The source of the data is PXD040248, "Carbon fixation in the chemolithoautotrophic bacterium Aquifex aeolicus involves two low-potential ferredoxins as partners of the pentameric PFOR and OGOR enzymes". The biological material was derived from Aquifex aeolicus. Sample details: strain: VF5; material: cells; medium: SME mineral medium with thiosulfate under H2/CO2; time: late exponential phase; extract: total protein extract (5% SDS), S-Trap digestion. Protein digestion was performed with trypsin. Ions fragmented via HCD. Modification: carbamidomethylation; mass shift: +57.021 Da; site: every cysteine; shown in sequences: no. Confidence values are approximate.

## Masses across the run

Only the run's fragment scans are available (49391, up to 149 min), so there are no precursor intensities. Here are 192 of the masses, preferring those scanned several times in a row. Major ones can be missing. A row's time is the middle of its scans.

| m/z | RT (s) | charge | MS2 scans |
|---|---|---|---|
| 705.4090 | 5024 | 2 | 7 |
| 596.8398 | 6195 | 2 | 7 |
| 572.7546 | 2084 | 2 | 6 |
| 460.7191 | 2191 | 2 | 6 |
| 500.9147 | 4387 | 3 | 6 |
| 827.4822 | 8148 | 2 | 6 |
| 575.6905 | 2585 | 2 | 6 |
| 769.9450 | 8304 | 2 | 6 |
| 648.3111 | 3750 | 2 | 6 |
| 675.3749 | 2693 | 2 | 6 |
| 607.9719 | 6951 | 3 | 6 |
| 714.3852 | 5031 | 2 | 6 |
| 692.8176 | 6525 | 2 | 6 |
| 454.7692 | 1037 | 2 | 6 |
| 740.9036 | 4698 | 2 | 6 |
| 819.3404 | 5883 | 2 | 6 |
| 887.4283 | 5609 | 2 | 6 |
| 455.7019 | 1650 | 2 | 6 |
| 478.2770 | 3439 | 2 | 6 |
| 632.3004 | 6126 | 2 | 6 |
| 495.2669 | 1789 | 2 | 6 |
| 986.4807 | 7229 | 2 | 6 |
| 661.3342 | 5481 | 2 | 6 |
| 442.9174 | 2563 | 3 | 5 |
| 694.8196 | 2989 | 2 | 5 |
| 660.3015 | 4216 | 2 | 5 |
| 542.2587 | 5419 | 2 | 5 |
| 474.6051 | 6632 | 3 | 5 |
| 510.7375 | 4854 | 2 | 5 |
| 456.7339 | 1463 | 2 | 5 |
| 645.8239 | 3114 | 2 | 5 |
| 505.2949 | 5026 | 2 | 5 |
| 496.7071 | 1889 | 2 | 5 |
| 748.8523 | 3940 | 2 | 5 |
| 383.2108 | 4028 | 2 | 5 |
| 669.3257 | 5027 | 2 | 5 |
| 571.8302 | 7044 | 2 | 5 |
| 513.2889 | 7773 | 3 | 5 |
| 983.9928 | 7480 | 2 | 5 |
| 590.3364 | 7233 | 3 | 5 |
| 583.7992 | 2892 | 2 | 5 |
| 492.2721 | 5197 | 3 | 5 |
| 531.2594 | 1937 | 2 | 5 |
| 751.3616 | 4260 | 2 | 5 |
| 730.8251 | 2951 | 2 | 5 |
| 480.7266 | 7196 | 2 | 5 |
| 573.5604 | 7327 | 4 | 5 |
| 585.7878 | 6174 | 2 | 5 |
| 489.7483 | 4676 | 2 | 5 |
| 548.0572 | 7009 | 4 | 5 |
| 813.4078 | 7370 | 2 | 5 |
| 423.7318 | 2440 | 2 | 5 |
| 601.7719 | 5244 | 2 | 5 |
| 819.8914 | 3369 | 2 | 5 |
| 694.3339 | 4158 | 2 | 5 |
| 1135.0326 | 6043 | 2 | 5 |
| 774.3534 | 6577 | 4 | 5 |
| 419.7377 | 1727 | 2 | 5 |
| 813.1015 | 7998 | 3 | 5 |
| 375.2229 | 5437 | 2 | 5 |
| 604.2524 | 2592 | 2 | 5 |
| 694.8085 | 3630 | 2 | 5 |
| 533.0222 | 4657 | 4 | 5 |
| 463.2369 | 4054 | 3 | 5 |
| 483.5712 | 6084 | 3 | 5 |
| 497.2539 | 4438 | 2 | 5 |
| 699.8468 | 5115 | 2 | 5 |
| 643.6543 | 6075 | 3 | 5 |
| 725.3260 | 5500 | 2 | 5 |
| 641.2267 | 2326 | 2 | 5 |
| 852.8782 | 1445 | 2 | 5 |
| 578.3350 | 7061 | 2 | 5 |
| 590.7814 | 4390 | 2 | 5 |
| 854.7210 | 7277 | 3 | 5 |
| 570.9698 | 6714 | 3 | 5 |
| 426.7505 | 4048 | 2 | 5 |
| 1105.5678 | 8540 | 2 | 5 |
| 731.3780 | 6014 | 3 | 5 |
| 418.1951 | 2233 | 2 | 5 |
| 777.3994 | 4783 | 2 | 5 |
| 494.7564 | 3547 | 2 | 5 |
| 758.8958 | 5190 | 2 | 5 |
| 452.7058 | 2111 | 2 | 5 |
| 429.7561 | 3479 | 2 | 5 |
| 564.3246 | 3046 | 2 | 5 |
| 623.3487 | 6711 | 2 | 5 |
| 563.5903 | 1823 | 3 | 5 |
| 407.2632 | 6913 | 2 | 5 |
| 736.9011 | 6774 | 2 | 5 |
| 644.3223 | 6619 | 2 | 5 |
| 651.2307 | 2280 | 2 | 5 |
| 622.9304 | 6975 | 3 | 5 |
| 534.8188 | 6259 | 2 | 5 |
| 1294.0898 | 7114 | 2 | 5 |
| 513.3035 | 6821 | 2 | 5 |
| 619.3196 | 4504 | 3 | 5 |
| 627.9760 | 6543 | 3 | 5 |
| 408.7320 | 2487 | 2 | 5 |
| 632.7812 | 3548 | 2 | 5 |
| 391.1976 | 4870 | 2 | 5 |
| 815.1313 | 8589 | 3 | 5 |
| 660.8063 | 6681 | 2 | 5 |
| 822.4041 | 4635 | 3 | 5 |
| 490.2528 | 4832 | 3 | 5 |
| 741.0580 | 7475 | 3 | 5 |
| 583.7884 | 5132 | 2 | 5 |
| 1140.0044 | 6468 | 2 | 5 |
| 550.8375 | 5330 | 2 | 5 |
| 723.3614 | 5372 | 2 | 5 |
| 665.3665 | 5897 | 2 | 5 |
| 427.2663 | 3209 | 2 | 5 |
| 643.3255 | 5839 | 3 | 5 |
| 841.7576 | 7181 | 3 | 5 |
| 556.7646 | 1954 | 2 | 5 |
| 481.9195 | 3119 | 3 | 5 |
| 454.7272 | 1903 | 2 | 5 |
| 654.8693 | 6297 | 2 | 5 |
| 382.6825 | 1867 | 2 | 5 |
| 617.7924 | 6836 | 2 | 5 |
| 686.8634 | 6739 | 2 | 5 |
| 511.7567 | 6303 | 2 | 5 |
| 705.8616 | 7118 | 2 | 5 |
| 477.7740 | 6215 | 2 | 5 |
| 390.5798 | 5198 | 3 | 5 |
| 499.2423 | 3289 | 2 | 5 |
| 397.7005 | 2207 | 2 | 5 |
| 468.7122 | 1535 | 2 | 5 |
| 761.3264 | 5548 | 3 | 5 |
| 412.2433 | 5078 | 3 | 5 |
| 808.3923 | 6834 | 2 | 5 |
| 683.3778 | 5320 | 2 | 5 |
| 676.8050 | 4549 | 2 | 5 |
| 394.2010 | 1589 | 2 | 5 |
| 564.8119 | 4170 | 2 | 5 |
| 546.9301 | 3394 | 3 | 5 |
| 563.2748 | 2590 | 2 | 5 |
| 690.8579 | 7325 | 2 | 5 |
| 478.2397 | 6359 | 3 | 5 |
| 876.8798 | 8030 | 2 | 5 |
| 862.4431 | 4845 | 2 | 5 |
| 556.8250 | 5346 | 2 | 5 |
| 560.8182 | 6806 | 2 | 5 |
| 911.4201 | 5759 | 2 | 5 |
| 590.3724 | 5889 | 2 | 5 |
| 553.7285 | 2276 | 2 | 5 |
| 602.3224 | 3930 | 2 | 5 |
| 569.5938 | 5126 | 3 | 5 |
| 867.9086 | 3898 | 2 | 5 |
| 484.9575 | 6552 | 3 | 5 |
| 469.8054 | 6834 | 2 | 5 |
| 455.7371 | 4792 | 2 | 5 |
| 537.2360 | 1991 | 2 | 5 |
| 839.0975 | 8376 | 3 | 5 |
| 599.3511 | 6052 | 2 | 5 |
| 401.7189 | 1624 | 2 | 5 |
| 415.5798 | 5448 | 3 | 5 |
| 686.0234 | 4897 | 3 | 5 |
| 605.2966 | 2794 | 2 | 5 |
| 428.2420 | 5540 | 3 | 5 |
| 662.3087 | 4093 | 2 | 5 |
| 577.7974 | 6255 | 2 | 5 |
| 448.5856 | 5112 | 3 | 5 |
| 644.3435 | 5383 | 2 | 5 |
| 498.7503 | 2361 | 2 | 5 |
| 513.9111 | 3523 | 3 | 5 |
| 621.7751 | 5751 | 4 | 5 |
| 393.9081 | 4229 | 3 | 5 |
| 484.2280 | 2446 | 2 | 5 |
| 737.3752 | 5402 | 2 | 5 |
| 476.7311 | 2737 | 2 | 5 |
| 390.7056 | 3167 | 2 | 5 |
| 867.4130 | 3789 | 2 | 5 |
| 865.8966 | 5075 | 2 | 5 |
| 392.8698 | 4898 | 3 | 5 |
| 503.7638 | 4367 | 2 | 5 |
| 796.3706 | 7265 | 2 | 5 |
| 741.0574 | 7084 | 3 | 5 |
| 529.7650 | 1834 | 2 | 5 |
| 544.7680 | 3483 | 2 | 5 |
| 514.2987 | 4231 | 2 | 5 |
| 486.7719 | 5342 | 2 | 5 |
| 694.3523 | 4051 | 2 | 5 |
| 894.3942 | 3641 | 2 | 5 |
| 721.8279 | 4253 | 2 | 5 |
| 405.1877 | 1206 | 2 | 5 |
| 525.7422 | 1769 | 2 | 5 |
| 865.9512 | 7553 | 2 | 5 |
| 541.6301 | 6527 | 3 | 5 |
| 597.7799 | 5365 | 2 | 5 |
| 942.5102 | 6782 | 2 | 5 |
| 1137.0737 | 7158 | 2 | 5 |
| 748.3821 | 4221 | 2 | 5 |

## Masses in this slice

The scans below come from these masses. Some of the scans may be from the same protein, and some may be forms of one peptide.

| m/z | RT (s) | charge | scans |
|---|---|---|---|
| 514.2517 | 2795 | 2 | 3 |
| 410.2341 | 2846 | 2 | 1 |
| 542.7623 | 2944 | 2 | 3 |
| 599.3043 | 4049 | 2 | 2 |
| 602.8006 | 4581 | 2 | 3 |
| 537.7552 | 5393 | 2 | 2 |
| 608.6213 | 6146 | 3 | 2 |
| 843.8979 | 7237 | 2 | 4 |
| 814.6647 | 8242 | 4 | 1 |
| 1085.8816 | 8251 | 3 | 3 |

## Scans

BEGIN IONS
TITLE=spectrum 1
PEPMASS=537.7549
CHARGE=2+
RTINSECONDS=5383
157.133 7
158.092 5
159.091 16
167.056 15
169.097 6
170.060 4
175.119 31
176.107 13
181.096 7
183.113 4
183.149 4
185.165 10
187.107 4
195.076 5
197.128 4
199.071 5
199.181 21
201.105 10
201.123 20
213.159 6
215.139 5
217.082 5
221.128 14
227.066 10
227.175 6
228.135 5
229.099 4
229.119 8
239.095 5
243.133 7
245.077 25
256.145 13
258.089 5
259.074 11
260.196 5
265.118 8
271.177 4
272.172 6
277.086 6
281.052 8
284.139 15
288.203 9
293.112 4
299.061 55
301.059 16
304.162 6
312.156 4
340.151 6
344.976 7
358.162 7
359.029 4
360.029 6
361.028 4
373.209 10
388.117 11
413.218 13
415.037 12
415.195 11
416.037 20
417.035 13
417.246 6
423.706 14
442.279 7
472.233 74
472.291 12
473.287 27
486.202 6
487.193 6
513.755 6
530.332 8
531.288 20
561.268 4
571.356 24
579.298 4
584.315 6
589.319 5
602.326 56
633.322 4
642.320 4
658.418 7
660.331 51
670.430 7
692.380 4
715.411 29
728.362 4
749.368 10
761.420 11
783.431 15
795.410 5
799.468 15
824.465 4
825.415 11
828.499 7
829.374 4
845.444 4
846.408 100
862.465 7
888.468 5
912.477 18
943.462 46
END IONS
Labelled peaks: y1 +R = 175.119, y2 +E = 304.162, y3 +I = 417.246, y4 +N = 531.288, y5 +E = 660.331, y6 +W = 846.408, y6(2+) = 423.706, y7 +P = 943.462, y7(2+) = 472.233, b2 +MP = 229.099, y1-NH3 = 158.092, y5-H2O = 642.320, y6-NH3 = 829.374, y6-NH3(2+) = 415.195, a2 = 201.105, imm. W = 159.091
Rank 1: MPWENIER
Reliability: high, 99%
From: Probable transcriptional regulatory protein aq_1575 (aq_1575, O67517)

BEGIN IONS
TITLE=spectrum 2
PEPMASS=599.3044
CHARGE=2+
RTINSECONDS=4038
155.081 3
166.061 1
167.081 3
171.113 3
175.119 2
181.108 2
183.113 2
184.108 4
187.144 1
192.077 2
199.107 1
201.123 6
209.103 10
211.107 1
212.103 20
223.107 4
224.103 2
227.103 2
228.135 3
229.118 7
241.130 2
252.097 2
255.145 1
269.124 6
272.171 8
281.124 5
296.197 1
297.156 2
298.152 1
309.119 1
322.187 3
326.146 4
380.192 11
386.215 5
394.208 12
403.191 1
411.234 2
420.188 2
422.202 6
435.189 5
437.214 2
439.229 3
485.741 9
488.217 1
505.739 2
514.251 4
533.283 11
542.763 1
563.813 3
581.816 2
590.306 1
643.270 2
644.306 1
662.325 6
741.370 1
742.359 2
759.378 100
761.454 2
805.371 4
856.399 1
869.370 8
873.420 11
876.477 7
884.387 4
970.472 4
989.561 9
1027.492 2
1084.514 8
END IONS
Labelled peaks: y1 +R = 175.119, y2 +P = 272.171, y3 +N = 386.215, y4 +F = 533.283, y5 +E = 662.325, y6 +P = 759.378, y6(2+) = 380.192, y7 +N = 873.420, y7(2+) = 437.214, y8 +P = 970.472, y8(2+) = 485.741, y9 +G = 1027.492, y9(2+) = 514.251, y10 +G = 1084.514, y10(2+) = 542.763, b2 +LG = 171.113, b3 +G = 228.135, b5 +PN = 439.229, y2-NH3 = 255.145, y6-H2O = 741.370, y7-NH3 = 856.399, y9-NH3(2+) = 505.739, b5-NH3 = 422.202, a5 = 411.234, GP internal = 155.081, PN-CO internal = 184.108, PE-CO internal = 199.107, PN internal = 212.103, PE internal = 227.103, GPN internal = 269.124, GGPN internal = 326.146, NPEF internal = 488.217
Rank 1: LGGPNPEFNPR
Reliability: high, 99%
From: Probable transcriptional regulatory protein aq_1575 (aq_1575, O67517)

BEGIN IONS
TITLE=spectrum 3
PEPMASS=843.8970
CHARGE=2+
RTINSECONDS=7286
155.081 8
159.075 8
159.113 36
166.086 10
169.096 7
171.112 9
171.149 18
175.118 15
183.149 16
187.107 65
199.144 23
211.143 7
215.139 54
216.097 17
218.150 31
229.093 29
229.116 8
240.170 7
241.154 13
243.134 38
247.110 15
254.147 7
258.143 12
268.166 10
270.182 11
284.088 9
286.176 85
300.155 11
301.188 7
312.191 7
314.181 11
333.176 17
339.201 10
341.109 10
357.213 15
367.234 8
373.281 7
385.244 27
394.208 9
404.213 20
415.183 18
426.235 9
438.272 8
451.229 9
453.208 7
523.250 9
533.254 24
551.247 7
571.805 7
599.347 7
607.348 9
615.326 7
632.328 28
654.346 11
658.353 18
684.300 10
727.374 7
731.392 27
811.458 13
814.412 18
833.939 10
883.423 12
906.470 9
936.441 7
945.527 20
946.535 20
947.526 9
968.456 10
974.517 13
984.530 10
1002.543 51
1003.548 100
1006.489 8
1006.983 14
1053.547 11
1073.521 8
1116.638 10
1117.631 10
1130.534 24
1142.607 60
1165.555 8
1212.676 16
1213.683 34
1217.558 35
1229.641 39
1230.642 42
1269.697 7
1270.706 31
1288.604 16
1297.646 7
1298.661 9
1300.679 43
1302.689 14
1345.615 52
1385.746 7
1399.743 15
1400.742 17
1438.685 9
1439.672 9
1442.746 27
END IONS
Labelled peaks: y1 +R = 175.118, y3 +FE = 451.229, y5 +YL = 727.374, y6 +S = 814.412, y8 +CV = 1073.521, y9 +G = 1130.534, y10 +S = 1217.558, y11 +A = 1288.604, y12 +G = 1345.615, b3 +GGN = 229.093, b6-NH3 = 453.208
Rank 1: GGNLGASGCVSYLFER
Reliability: fairly high, 90%
From: Probable transcriptional regulatory protein aq_1575 (aq_1575, O67517)

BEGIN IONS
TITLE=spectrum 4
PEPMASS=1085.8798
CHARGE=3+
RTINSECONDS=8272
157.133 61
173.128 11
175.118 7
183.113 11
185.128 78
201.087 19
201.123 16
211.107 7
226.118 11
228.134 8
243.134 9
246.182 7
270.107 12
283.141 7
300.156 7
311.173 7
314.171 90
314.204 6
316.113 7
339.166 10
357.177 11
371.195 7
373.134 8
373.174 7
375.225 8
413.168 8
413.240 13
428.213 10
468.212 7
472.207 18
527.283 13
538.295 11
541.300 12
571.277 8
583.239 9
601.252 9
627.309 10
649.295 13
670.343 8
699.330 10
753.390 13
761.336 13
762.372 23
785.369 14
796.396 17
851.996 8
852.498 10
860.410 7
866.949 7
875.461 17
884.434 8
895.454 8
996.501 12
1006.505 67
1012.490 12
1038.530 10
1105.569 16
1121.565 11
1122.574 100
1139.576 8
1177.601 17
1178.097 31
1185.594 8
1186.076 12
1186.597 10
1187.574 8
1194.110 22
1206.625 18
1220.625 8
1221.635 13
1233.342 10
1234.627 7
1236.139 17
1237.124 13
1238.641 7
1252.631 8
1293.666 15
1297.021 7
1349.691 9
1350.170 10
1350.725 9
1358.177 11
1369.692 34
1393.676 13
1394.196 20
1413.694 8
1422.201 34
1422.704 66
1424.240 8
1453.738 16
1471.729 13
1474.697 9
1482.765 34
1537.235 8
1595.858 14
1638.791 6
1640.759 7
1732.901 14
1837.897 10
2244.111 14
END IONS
Labelled peaks: y2 +VK = 246.182, y3 +E = 375.225, y4 +Y = 538.295, y8 = 1006.505, y9 +V = 1105.569, y10 +T = 1206.625, y11 +Y = 1369.692, y12 +I = 1482.765, y13 +I = 1595.858, y14 +H = 1732.901, y14(2+) = 866.949, y19 = 2244.111, y19(2+) = 1122.574, y20(2+) +Q = 1186.597, y21(2+) +V = 1236.139, y22(2+) +D = 1293.666, y23(2+) +E = 1358.177, y24(2+) +A = 1393.676, y25(2+) +G = 1422.201, y26(2+) +V = 1471.729, b2 +AI = 185.128, b3 +E = 314.171, b4 +V = 413.240, b6 +GA = 541.300, b7 +E = 670.343, b8 +D = 785.369, b9 +V = 884.434, b10 +Q = 1012.490, y20-H2O(2+) = 1177.601, y20-NH3(2+) = 1178.097, y25-NH3(2+) = 1413.694, a2 = 157.133, TV-CO internal = 173.128, TV-H2O internal = 183.113, AE internal = 201.087, TV internal = 201.123, QP internal = 226.118, VQ internal = 228.134, IE internal = 243.134, QPG internal = 283.141, AED internal = 316.113, EVGA internal = 357.177, GAED internal = 373.134, PGEE internal = 413.168, EDVQ internal = 472.207, PGEEVH internal = 649.295, PEELYE internal = 761.336, y25(2+) 13C = 1422.704
Rank 1: AIEVGAEDVQPGEEVHIIYTVPEELYEVK
Reliability: high, 99%
From: Probable transcriptional regulatory protein aq_1575 (aq_1575, O67517)

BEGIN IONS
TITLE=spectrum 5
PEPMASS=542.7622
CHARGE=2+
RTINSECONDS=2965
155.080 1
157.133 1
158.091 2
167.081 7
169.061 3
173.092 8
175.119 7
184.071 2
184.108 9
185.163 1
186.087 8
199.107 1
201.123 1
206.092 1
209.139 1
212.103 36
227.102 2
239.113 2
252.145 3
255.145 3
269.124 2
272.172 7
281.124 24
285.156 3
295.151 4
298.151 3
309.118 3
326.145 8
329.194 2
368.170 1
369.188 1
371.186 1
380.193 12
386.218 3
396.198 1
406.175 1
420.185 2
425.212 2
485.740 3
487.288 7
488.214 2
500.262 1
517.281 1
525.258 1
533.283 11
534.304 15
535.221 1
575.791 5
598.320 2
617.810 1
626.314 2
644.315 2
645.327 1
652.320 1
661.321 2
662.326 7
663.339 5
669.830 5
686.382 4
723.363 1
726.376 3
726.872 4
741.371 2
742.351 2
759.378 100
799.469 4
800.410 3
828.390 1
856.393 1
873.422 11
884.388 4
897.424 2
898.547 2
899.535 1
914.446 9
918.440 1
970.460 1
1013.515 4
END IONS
Against scan 2, the neutral mass is about 113.08 Da lighter. The peaks in common include that scan's y2, y3, y4, y5, y6, y6(2+), y7 and y8(2+). Shifted by that mass: scan 2's b5 to 326.145 (b4 here).
Labelled peaks: y1 +R = 175.119, y2 +P = 272.172, y3 +N = 386.218, y4 +F = 533.283, y5 +E = 662.326, y6 +P = 759.378, y6(2+) = 380.193, y7 +N = 873.422, y8(2+) +P = 485.740, b3 +GGP = 212.103, b4 +N = 326.145, y1-NH3 = 158.091, y2-NH3 = 255.145, y3-NH3 = 369.188, y5-H2O = 644.315, y6-H2O = 741.371, y6-NH3 = 742.351, y6-H2O(2+) = 371.186, y7-NH3 = 856.393, b4-NH3 = 309.118, b5-NH3 = 406.175, a3 = 184.108, a4 = 298.151, GP internal = 155.080, PE-CO internal = 199.107, PE internal = 227.102, GPN internal = 269.124, NPEF internal = 488.214
Rank 1: GGPNPEFNPR
Reliability: high, 99%
From: Probable transcriptional regulatory protein aq_1575 (aq_1575, O67517)

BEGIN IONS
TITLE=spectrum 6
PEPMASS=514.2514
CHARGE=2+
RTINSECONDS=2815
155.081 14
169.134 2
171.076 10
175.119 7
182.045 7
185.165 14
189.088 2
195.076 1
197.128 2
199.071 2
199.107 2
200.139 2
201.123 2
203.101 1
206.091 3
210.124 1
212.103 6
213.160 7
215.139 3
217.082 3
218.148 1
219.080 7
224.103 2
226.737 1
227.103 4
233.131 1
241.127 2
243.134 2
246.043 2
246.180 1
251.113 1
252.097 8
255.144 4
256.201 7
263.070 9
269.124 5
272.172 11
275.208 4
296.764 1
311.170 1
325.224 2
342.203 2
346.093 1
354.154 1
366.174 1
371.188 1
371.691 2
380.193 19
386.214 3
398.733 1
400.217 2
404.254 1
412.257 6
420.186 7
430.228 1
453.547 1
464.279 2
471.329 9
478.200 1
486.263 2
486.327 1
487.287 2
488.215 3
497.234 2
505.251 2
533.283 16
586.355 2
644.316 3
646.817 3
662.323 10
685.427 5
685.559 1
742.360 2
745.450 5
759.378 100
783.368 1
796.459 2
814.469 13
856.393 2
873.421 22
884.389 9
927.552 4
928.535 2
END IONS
Against scan 5, this peptide measures about 57.02 Da lighter. The peaks in common include scan 5's y1, y2, y3, y4, y5, y6, y6(2+) and y7. Shifted by that mass: scan 5's b3 to 155.081 (b2 here), b4 to 269.124 (b3 here).
Labelled peaks: y1 +R = 175.119, y2 +P = 272.172, y3 +N = 386.214, y4 +F = 533.283, y5 +E = 662.323, y6 +P = 759.378, y6(2+) = 380.193, y7 +N = 873.421, b2 +GP = 155.081, b3 +N = 269.124, b4 +P = 366.174, y2-NH3 = 255.144, y5-H2O = 644.316, y6-H2O(2+) = 371.188, y7-NH3 = 856.393, b3-H2O = 251.113, b3-NH3 = 252.097, a3 = 241.127, precursor-H2O(2+) = 505.251, PE-CO internal = 199.107, PN internal = 212.103, PE internal = 227.103, NPEF internal = 488.215
Rank 1: GPNPEFNPR
Reliability: high, 99%
From: Probable transcriptional regulatory protein aq_1575 (aq_1575, O67517)

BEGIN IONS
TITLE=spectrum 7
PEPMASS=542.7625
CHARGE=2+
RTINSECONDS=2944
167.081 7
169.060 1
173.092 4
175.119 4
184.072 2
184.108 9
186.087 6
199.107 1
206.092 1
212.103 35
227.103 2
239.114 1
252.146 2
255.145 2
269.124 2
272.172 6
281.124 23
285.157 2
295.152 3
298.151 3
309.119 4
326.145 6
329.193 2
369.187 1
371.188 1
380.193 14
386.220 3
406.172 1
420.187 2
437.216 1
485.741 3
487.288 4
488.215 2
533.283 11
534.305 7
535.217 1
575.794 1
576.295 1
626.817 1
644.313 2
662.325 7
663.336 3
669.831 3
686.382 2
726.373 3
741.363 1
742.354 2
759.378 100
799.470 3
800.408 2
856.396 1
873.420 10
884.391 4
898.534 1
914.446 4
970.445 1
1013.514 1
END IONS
Same precursor as scan 5 and at about the same time. Recurring here: that scan's y1, y2, y4, y5, y6, y6(2+), y7 and y8(2+).
Labelled peaks: y1 +R = 175.119, y2 +P = 272.172, y4 +FN = 533.283, y5 +E = 662.325, y6 +P = 759.378, y6(2+) = 380.193, y7 +N = 873.420, y7(2+) = 437.216, y8(2+) +P = 485.741, b3 +GGP = 212.103, b4 +N = 326.145, y2-NH3 = 255.145, y3-NH3 = 369.187, y5-H2O = 644.313, y6-H2O = 741.363, y6-NH3 = 742.354, y6-H2O(2+) = 371.188, y7-NH3 = 856.396, b4-NH3 = 309.119, b5-NH3 = 406.172, b6-NH3 = 535.217, a3 = 184.108, a4 = 298.151, PE-CO internal = 199.107, PE internal = 227.103, GPN internal = 269.124, NPEF internal = 488.215
Rank 1: GGPNPEFNPR
Reliability: high, 99%
From: Probable transcriptional regulatory protein aq_1575 (aq_1575, O67517)

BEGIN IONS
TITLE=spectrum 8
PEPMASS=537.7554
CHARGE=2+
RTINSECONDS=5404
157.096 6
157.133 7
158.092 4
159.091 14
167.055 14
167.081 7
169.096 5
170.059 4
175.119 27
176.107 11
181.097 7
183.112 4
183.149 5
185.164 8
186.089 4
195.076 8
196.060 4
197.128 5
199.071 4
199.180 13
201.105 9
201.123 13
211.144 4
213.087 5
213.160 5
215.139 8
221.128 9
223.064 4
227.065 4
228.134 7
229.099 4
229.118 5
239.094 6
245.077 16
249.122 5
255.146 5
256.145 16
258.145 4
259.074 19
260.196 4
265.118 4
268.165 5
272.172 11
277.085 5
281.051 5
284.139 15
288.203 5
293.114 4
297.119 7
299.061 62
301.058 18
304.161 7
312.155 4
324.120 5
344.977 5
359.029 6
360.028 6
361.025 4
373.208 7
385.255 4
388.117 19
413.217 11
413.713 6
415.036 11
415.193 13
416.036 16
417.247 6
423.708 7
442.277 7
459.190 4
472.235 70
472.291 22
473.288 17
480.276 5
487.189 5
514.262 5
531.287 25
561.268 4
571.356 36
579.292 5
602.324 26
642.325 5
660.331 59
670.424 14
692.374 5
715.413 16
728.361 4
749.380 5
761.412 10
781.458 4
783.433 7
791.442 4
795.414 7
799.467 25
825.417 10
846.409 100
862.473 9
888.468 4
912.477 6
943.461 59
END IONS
Same precursor as scan 1 and at about the same time. The peaks in common include scan 1's y2, y3, y4, y5, y6, y6(2+), y7 and y7(2+).
Labelled peaks: y1 +R = 175.119, y2 +E = 304.161, y3 +I = 417.247, y4 +N = 531.287, y5 +E = 660.331, y6 +W = 846.409, y6(2+) = 423.708, y7 +P = 943.461, y7(2+) = 472.235, b2 +MP = 229.099, y1-NH3 = 158.092, y4-NH3 = 514.262, y5-H2O = 642.325, y6-NH3(2+) = 415.193, a2 = 201.105, imm. W = 159.091
Rank 1: MPWENIER
Reliability: high, 99%
From: Probable transcriptional regulatory protein aq_1575 (aq_1575, O67517)

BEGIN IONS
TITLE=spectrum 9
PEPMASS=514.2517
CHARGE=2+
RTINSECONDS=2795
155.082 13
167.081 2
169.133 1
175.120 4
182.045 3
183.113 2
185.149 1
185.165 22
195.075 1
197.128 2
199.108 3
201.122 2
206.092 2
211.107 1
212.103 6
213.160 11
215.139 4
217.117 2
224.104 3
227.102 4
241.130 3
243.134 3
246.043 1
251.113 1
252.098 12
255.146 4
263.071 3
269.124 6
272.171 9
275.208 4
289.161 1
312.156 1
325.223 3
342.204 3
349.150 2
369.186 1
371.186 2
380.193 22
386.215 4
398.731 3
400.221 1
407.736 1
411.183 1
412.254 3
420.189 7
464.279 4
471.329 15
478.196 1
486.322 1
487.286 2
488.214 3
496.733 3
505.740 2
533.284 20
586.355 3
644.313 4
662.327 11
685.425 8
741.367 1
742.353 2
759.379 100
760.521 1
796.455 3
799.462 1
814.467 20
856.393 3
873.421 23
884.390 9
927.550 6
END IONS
The same precursor as scan 6 and at about the same time. Shared peaks include that scan's y1, y2, y3, y4, y5, y6, y6(2+) and y7.
Labelled peaks: y1 +R = 175.120, y2 +P = 272.171, y3 +N = 386.215, y4 +F = 533.284, y5 +E = 662.327, y6 +P = 759.379, y6(2+) = 380.193, y7 +N = 873.421, b2 +GP = 155.082, b3 +N = 269.124, y2-NH3 = 255.146, y3-NH3 = 369.186, y5-H2O = 644.313, y6-H2O = 741.367, y6-NH3 = 742.353, y6-H2O(2+) = 371.186, y7-NH3 = 856.393, b3-H2O = 251.113, b3-NH3 = 252.098, b4-NH3 = 349.150, b5-NH3 = 478.196, a3 = 241.130, precursor-NH3(2+) = 505.740, PE-CO internal = 199.108, PN internal = 212.103, PE internal = 227.102, NPEF internal = 488.214
Rank 1: GPNPEFNPR
Reliability: high, 99%
From: Probable transcriptional regulatory protein aq_1575 (aq_1575, O67517)

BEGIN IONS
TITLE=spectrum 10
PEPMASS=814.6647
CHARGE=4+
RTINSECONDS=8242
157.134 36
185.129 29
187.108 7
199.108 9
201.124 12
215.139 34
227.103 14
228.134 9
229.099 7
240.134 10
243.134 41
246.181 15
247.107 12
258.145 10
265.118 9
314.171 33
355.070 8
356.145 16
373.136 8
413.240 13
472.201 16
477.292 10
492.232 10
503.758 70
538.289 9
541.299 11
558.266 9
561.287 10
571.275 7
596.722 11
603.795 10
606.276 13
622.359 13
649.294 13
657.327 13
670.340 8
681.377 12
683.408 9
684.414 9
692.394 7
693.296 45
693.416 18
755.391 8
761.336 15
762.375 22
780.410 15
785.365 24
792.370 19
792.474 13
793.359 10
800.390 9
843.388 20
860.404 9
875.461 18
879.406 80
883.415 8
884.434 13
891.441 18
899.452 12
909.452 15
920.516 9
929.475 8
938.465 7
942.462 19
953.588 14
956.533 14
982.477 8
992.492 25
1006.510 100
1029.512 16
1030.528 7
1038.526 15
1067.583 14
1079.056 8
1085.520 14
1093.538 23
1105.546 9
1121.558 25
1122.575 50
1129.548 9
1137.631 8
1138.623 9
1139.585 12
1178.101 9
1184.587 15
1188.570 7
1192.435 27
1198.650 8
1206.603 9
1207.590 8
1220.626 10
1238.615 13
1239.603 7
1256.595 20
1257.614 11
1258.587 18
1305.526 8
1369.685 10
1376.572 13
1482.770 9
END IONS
Same neutral mass as scan 4, at another charge. Recurring here: scan 4's b8, b9, y2, y4, y8, y11, y12 and y19(2+).
Labelled peaks: y2 +VK = 246.181, y4 +YE = 538.289, y6 +EL = 780.410, y7 +E = 909.452, y8 +P = 1006.510, y8(2+) = 503.758, y11 +YTV = 1369.685, y12 +I = 1482.770, y19(2+) = 1122.575, b2 +AI = 185.129, b3 +E = 314.171, b4 +V = 413.240, b6 +GA = 541.299, b7 +E = 670.340, b8 +D = 785.365, b9 +V = 884.434, b23(2+) = 1238.615, y7-H2O = 891.441, y20-NH3(2+) = 1178.101, a2 = 157.134, VGA internal = 228.134, PEE internal = 356.145, GAED internal = 373.136, EDVQ internal = 472.201, PGEEVH internal = 649.294, PEELYE internal = 761.336
Rank 1: AIEVGAEDVQPGEEVHIIYTVPEELYEVK
Reliability: high, 99%
From: Probable transcriptional regulatory protein aq_1575 (aq_1575, O67517)

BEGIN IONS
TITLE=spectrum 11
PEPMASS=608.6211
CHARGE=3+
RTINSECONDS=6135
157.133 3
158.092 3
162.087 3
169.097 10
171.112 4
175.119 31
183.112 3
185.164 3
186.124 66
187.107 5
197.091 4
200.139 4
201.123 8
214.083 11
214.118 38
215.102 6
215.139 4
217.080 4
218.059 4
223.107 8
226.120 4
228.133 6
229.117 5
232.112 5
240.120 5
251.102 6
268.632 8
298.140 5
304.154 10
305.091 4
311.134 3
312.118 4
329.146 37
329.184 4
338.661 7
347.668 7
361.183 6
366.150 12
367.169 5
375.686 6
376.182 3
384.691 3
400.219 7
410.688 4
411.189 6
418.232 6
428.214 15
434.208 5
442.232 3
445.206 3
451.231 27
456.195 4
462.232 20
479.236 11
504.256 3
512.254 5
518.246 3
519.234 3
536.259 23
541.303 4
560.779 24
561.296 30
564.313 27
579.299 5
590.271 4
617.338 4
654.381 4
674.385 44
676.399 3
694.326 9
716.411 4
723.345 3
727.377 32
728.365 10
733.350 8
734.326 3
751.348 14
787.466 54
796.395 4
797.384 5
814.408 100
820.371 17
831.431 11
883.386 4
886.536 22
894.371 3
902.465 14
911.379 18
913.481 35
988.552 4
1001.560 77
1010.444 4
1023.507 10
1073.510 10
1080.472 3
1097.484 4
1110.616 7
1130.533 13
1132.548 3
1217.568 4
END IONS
Relative to scan 3, the neutral mass is about 137.06 Da heavier. Recurring here: that scan's y1, y3, y5, y6, y8, y9 and y10. Shifted by that mass: that scan's b3 to 366.150 (b4 here).
Labelled peaks: y1 +R = 175.119, y3 +FE = 451.231, y3(2+) = 226.120, y4 +L = 564.313, y5 +Y = 727.377, y6 +S = 814.408, y7 +V = 913.481, y8 +C = 1073.510, y9 +G = 1130.533, y10 +S = 1217.568, b4 = 366.150, b5 +L = 479.236, b5(2+) = 240.120, b6 +G = 536.259, b6(2+) = 268.632, b7(2+) +A = 304.154, b8 +S = 694.326, b8(2+) = 347.668, b9 +G = 751.348, b9(2+) = 376.182, b10 +C = 911.379, b10(2+) = 456.195, b11 +V = 1010.444, b12 +S = 1097.484, y1-NH3 = 158.092, y3-NH3 = 434.208, y6-H2O = 796.395, y6-NH3 = 797.384, b6-H2O = 518.246, b6-NH3 = 519.234, b7-NH3 = 590.271, b8-H2O(2+) = 338.661, b9-NH3 = 734.326, b9-H2O(2+) = 367.169, a10 = 883.386, SGC internal = 305.091, LGAS internal = 329.184
Rank 1: HGGNLGASGCVSYLFER
Reliability: high, 99%
From: Probable transcriptional regulatory protein aq_1575 (aq_1575, O67517)
Likely interfering peptide: NVDVILVTADR [z=2] - b2 = 214.118, b3 = 329.146, y3 = 361.183, b4 = 428.214, y4 = 462.232, y5 = 561.296, b6 = 654.381, y6 = 674.385, y7 = 787.466, y8 = 886.536, y9 = 1001.560

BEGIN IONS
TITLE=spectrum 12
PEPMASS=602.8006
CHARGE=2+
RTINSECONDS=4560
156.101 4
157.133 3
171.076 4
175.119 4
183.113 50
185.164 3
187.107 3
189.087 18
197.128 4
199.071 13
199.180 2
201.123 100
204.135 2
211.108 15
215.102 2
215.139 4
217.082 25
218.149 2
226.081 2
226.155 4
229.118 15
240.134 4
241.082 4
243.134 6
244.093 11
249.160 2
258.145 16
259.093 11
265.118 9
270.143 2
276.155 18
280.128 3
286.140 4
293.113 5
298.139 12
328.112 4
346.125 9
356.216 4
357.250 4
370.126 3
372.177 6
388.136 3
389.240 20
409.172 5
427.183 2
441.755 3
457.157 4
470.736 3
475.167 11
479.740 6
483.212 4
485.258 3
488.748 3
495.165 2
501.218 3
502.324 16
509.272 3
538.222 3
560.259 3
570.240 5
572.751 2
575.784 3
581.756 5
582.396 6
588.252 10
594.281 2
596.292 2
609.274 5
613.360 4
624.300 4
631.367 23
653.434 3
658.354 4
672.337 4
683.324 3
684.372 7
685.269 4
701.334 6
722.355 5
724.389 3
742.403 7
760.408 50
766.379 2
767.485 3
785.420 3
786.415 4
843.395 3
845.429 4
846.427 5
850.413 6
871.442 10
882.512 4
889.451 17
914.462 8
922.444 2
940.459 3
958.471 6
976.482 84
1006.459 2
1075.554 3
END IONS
Labelled peaks: y2 +EK = 276.155, y3 +L = 389.240, y4 +L = 502.324, y5 +E = 631.367, y6 +E = 760.408, y7 +E = 889.451, y8 +S = 976.482, y8(2+) = 488.748, y9 +V = 1075.554, b2 +EV = 229.118, y2-H2O = 258.145, y5-H2O = 613.360, y6-H2O = 742.403, y7-H2O = 871.442, y8-H2O = 958.471, y8-H2O(2+) = 479.740, b2-H2O = 211.108, b3-H2O = 298.139, b4-H2O = 427.183, b6-H2O = 685.269, a2 = 201.123, VS internal = 187.107, SE-CO internal = 189.087, SE-H2O internal = 199.071, EL-CO internal = 215.139, SE internal = 217.082, EE-H2O internal = 241.082, EL internal = 243.134, EE internal = 259.093, SEE-H2O internal = 328.112, SEE internal = 346.125, ELL internal = 356.216, EEE-H2O internal = 370.126, EEL internal = 372.177, EEE internal = 388.136, SEEE internal = 475.167, EELL internal = 485.258, EEEL internal = 501.218
Rank 1: EVSEEELLEK
Reliability: high, 99%
From: Probable transcriptional regulatory protein aq_1575 (aq_1575, O67517)
Likely interfering peptide: YEELYAQYK [z=2] - b2 = 293.113, y4 = 509.272, y5 = 672.337, y6 = 785.420, y7 = 914.462

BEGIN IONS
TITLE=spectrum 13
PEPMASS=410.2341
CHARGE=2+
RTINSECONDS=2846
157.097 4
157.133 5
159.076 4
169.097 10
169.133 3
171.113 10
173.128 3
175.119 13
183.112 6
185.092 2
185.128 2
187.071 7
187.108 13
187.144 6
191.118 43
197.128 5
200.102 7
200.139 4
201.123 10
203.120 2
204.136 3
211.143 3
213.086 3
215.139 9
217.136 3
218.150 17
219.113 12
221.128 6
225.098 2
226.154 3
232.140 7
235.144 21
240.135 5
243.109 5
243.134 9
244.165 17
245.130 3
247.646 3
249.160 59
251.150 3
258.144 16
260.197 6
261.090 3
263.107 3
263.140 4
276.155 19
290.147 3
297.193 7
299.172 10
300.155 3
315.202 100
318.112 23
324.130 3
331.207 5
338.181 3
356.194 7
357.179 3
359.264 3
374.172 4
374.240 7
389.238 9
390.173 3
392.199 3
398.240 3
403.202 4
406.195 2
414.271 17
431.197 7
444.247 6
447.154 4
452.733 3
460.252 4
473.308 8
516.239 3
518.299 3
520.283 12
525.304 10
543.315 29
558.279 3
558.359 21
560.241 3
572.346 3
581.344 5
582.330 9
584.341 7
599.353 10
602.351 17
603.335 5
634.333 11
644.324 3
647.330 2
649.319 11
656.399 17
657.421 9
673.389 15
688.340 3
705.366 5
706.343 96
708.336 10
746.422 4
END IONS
Labelled peaks: y2 +AK = 218.150, y3 +P = 315.202, y4 +V = 414.271, y5 +E = 543.315, y6 +I = 656.399, b3 +YIE = 406.195, y2-H2O = 200.139, y2-NH3 = 201.123, y3-H2O = 297.193, y5-H2O = 525.304, a2 = 249.160
Rank 1: YIEVPAK
Reliability: high, 98%
From: Probable transcriptional regulatory protein aq_1575 (aq_1575, O67517)

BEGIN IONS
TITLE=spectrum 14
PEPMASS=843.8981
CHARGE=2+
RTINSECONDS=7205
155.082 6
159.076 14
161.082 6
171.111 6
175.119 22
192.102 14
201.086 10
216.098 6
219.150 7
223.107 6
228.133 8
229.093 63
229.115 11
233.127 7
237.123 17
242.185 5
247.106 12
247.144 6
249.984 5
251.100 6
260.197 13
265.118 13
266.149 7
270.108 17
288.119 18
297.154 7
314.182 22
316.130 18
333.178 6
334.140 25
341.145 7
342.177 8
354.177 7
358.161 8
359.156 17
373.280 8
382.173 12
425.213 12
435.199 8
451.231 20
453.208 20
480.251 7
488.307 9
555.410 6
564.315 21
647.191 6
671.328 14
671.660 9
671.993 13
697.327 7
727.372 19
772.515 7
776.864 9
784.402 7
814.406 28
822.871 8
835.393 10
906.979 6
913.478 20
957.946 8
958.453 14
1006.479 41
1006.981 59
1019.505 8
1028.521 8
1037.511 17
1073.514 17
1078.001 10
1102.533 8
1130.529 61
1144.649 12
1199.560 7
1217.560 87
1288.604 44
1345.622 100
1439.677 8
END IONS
Same precursor as scan 3. The peaks in common include that scan's y3, y5, y6, y8, y9, y10, y11 and y12.
Labelled peaks: y1 +R = 175.119, y3 +FE = 451.231, y4 +L = 564.315, y5 +Y = 727.372, y6 +S = 814.406, y7 +V = 913.478, y8 +C = 1073.514, y9 +G = 1130.529, y10 +S = 1217.560, y11 +A = 1288.604, y12 +G = 1345.622, b3 +GGN = 229.093, b4 +L = 342.177, y10-H2O = 1199.560, b5-NH3 = 382.173, b6-NH3 = 453.208, a4 = 314.182, precursor-NH3(2+) = 835.393, AS internal = 159.076, LG internal = 171.111, GAS internal = 216.098, NL internal = 228.133
Rank 1: GGNLGASGCVSYLFER
Reliability: high, 99%
From: Probable transcriptional regulatory protein aq_1575 (aq_1575, O67517)

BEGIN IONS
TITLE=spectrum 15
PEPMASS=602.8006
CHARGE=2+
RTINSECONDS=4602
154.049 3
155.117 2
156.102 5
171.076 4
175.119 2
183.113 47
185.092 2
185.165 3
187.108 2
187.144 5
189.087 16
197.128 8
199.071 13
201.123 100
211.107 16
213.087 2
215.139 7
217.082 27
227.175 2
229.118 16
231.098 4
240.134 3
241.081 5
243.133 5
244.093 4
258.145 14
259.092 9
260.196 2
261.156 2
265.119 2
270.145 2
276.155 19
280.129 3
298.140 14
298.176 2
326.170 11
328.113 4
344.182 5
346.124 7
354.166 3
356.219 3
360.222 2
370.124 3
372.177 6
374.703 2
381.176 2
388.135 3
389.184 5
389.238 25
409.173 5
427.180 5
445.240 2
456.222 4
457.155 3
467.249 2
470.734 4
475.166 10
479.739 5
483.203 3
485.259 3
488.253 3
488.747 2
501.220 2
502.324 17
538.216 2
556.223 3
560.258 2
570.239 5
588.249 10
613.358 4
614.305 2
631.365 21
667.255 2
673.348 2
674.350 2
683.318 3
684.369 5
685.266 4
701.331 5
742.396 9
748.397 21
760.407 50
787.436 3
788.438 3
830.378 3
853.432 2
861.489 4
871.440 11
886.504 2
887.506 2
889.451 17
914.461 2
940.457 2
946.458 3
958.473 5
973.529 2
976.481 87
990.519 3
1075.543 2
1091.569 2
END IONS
Same precursor as scan 12. The peaks in common include that scan's y3, y4, y5, y6, y7, y8, y8(2+) and y9.
Labelled peaks: y2 +EK = 276.155, y3 +L = 389.238, y4 +L = 502.324, y5 +E = 631.365, y6 +E = 760.407, y7 +E = 889.451, y8 +S = 976.481, y8(2+) = 488.747, y9 +V = 1075.543, b2 +EV = 229.118, y2-H2O = 258.145, y5-H2O = 613.358, y6-H2O = 742.396, y7-H2O = 871.440, y8-H2O = 958.473, y8-H2O(2+) = 479.739, b2-H2O = 211.107, b3-H2O = 298.140, b4-H2O = 427.180, b5-H2O = 556.223, b6-H2O = 685.266, a2 = 201.123, VS internal = 187.108, SE-CO internal = 189.087, SE-H2O internal = 199.071, EL-CO internal = 215.139, SE internal = 217.082, LL internal = 227.175, EE-CO internal = 231.098, EE-H2O internal = 241.081, EL internal = 243.133, EE internal = 259.092, SEE-H2O internal = 328.113, SEE internal = 346.124, EEL-H2O internal = 354.166, ELL internal = 356.219, EEE-H2O internal = 370.124, EEL internal = 372.177, EEE internal = 388.135, SEEE internal = 475.166, EELL internal = 485.259, EEEL internal = 501.220
Rank 1: EVSEEELLEK
Reliability: high, 99%
From: Probable transcriptional regulatory protein aq_1575 (aq_1575, O67517)

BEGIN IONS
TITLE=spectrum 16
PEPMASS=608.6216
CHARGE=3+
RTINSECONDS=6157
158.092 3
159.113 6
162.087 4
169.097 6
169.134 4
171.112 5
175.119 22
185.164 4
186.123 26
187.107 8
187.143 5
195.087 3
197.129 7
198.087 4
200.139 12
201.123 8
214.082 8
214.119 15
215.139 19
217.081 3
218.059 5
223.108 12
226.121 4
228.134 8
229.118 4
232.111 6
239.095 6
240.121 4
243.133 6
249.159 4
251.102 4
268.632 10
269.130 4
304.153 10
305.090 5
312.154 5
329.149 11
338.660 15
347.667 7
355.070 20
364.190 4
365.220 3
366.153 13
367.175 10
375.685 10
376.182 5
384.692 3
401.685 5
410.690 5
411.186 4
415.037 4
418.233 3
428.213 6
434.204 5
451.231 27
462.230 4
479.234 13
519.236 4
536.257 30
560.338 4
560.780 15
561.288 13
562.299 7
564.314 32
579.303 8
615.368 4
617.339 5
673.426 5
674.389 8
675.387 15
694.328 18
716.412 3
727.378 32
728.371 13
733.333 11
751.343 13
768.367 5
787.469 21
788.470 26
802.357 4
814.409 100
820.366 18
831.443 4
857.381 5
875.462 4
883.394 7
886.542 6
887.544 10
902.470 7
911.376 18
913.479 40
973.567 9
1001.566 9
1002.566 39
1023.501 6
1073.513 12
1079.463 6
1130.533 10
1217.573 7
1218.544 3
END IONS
Same precursor as scan 11 and at about the same time. Shared peaks include that scan's y3(2+), y4, y5, y6, y7, y8, y9 and y10.
Labelled peaks: y1 +R = 175.119, y3 +FE = 451.231, y3(2+) = 226.121, y4 +L = 564.314, y5 +Y = 727.378, y5(2+) = 364.190, y6 +S = 814.409, y7 +V = 913.479, y8 +C = 1073.513, y9 +G = 1130.533, y10 +S = 1217.573, b2 +HG = 195.087, b4 +GN = 366.153, b5 +L = 479.234, b5(2+) = 240.121, b6 +G = 536.257, b6(2+) = 268.632, b7(2+) +A = 304.153, b8 +S = 694.328, b8(2+) = 347.667, b9 +G = 751.343, b9(2+) = 376.182, b10 +C = 911.376, y1-NH3 = 158.092, y3-NH3 = 434.204, b6-NH3 = 519.236, b8-H2O(2+) = 338.660, b9-H2O = 733.333, b9-H2O(2+) = 367.175, b12-H2O = 1079.463, VS-CO internal = 159.113, VS-H2O internal = 169.097, LG internal = 171.112, VS internal = 187.107, NL-CO internal = 200.139, GC internal = 218.059, SY-CO internal = 223.108, NL internal = 228.134, SY internal = 251.102, SGC internal = 305.090
Rank 1: HGGNLGASGCVSYLFER
Reliability: high, 99%
From: Probable transcriptional regulatory protein aq_1575 (aq_1575, O67517)
Likely interfering peptide: NVDVILVTADR [z=2] - b2 = 214.119, b4 = 428.213, y4 = 462.230, y6 = 674.389, y7 = 787.469, y8 = 886.542, y9 = 1001.566

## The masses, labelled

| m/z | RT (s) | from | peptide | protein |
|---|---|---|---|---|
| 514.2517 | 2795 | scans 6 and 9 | GPNPEFNPR | aq_1575 |
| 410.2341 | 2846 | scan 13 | YIEVPAK | aq_1575 |
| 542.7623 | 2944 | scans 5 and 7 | GGPNPEFNPR | aq_1575 |
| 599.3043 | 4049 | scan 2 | LGGPNPEFNPR | aq_1575 |
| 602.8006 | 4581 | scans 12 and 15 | EVSEEELLEK | aq_1575 |
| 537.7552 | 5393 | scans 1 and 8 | MPWENIER | aq_1575 |
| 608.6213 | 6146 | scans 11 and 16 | HGGNLGASGCVSYLFER | aq_1575 |
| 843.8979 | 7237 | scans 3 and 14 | GGNLGASGCVSYLFER | aq_1575 |
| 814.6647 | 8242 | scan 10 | AIEVGAEDVQPGEEVHIIYTVPEELYEVK | aq_1575 |
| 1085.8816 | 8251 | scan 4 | AIEVGAEDVQPGEEVHIIYTVPEELYEVK | aq_1575 |

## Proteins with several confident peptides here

- Scans 1, 2, 3, 4, 5, 6, 7, 8, 9, 10, 11, 12, 13, 14, 15 and 16: 9 peptides of Probable transcriptional regulatory protein aq_1575 (aq_1575, O67517). These scans cover residues 38-48, 61-68, 120-136 and 139-184 of its 249 residues.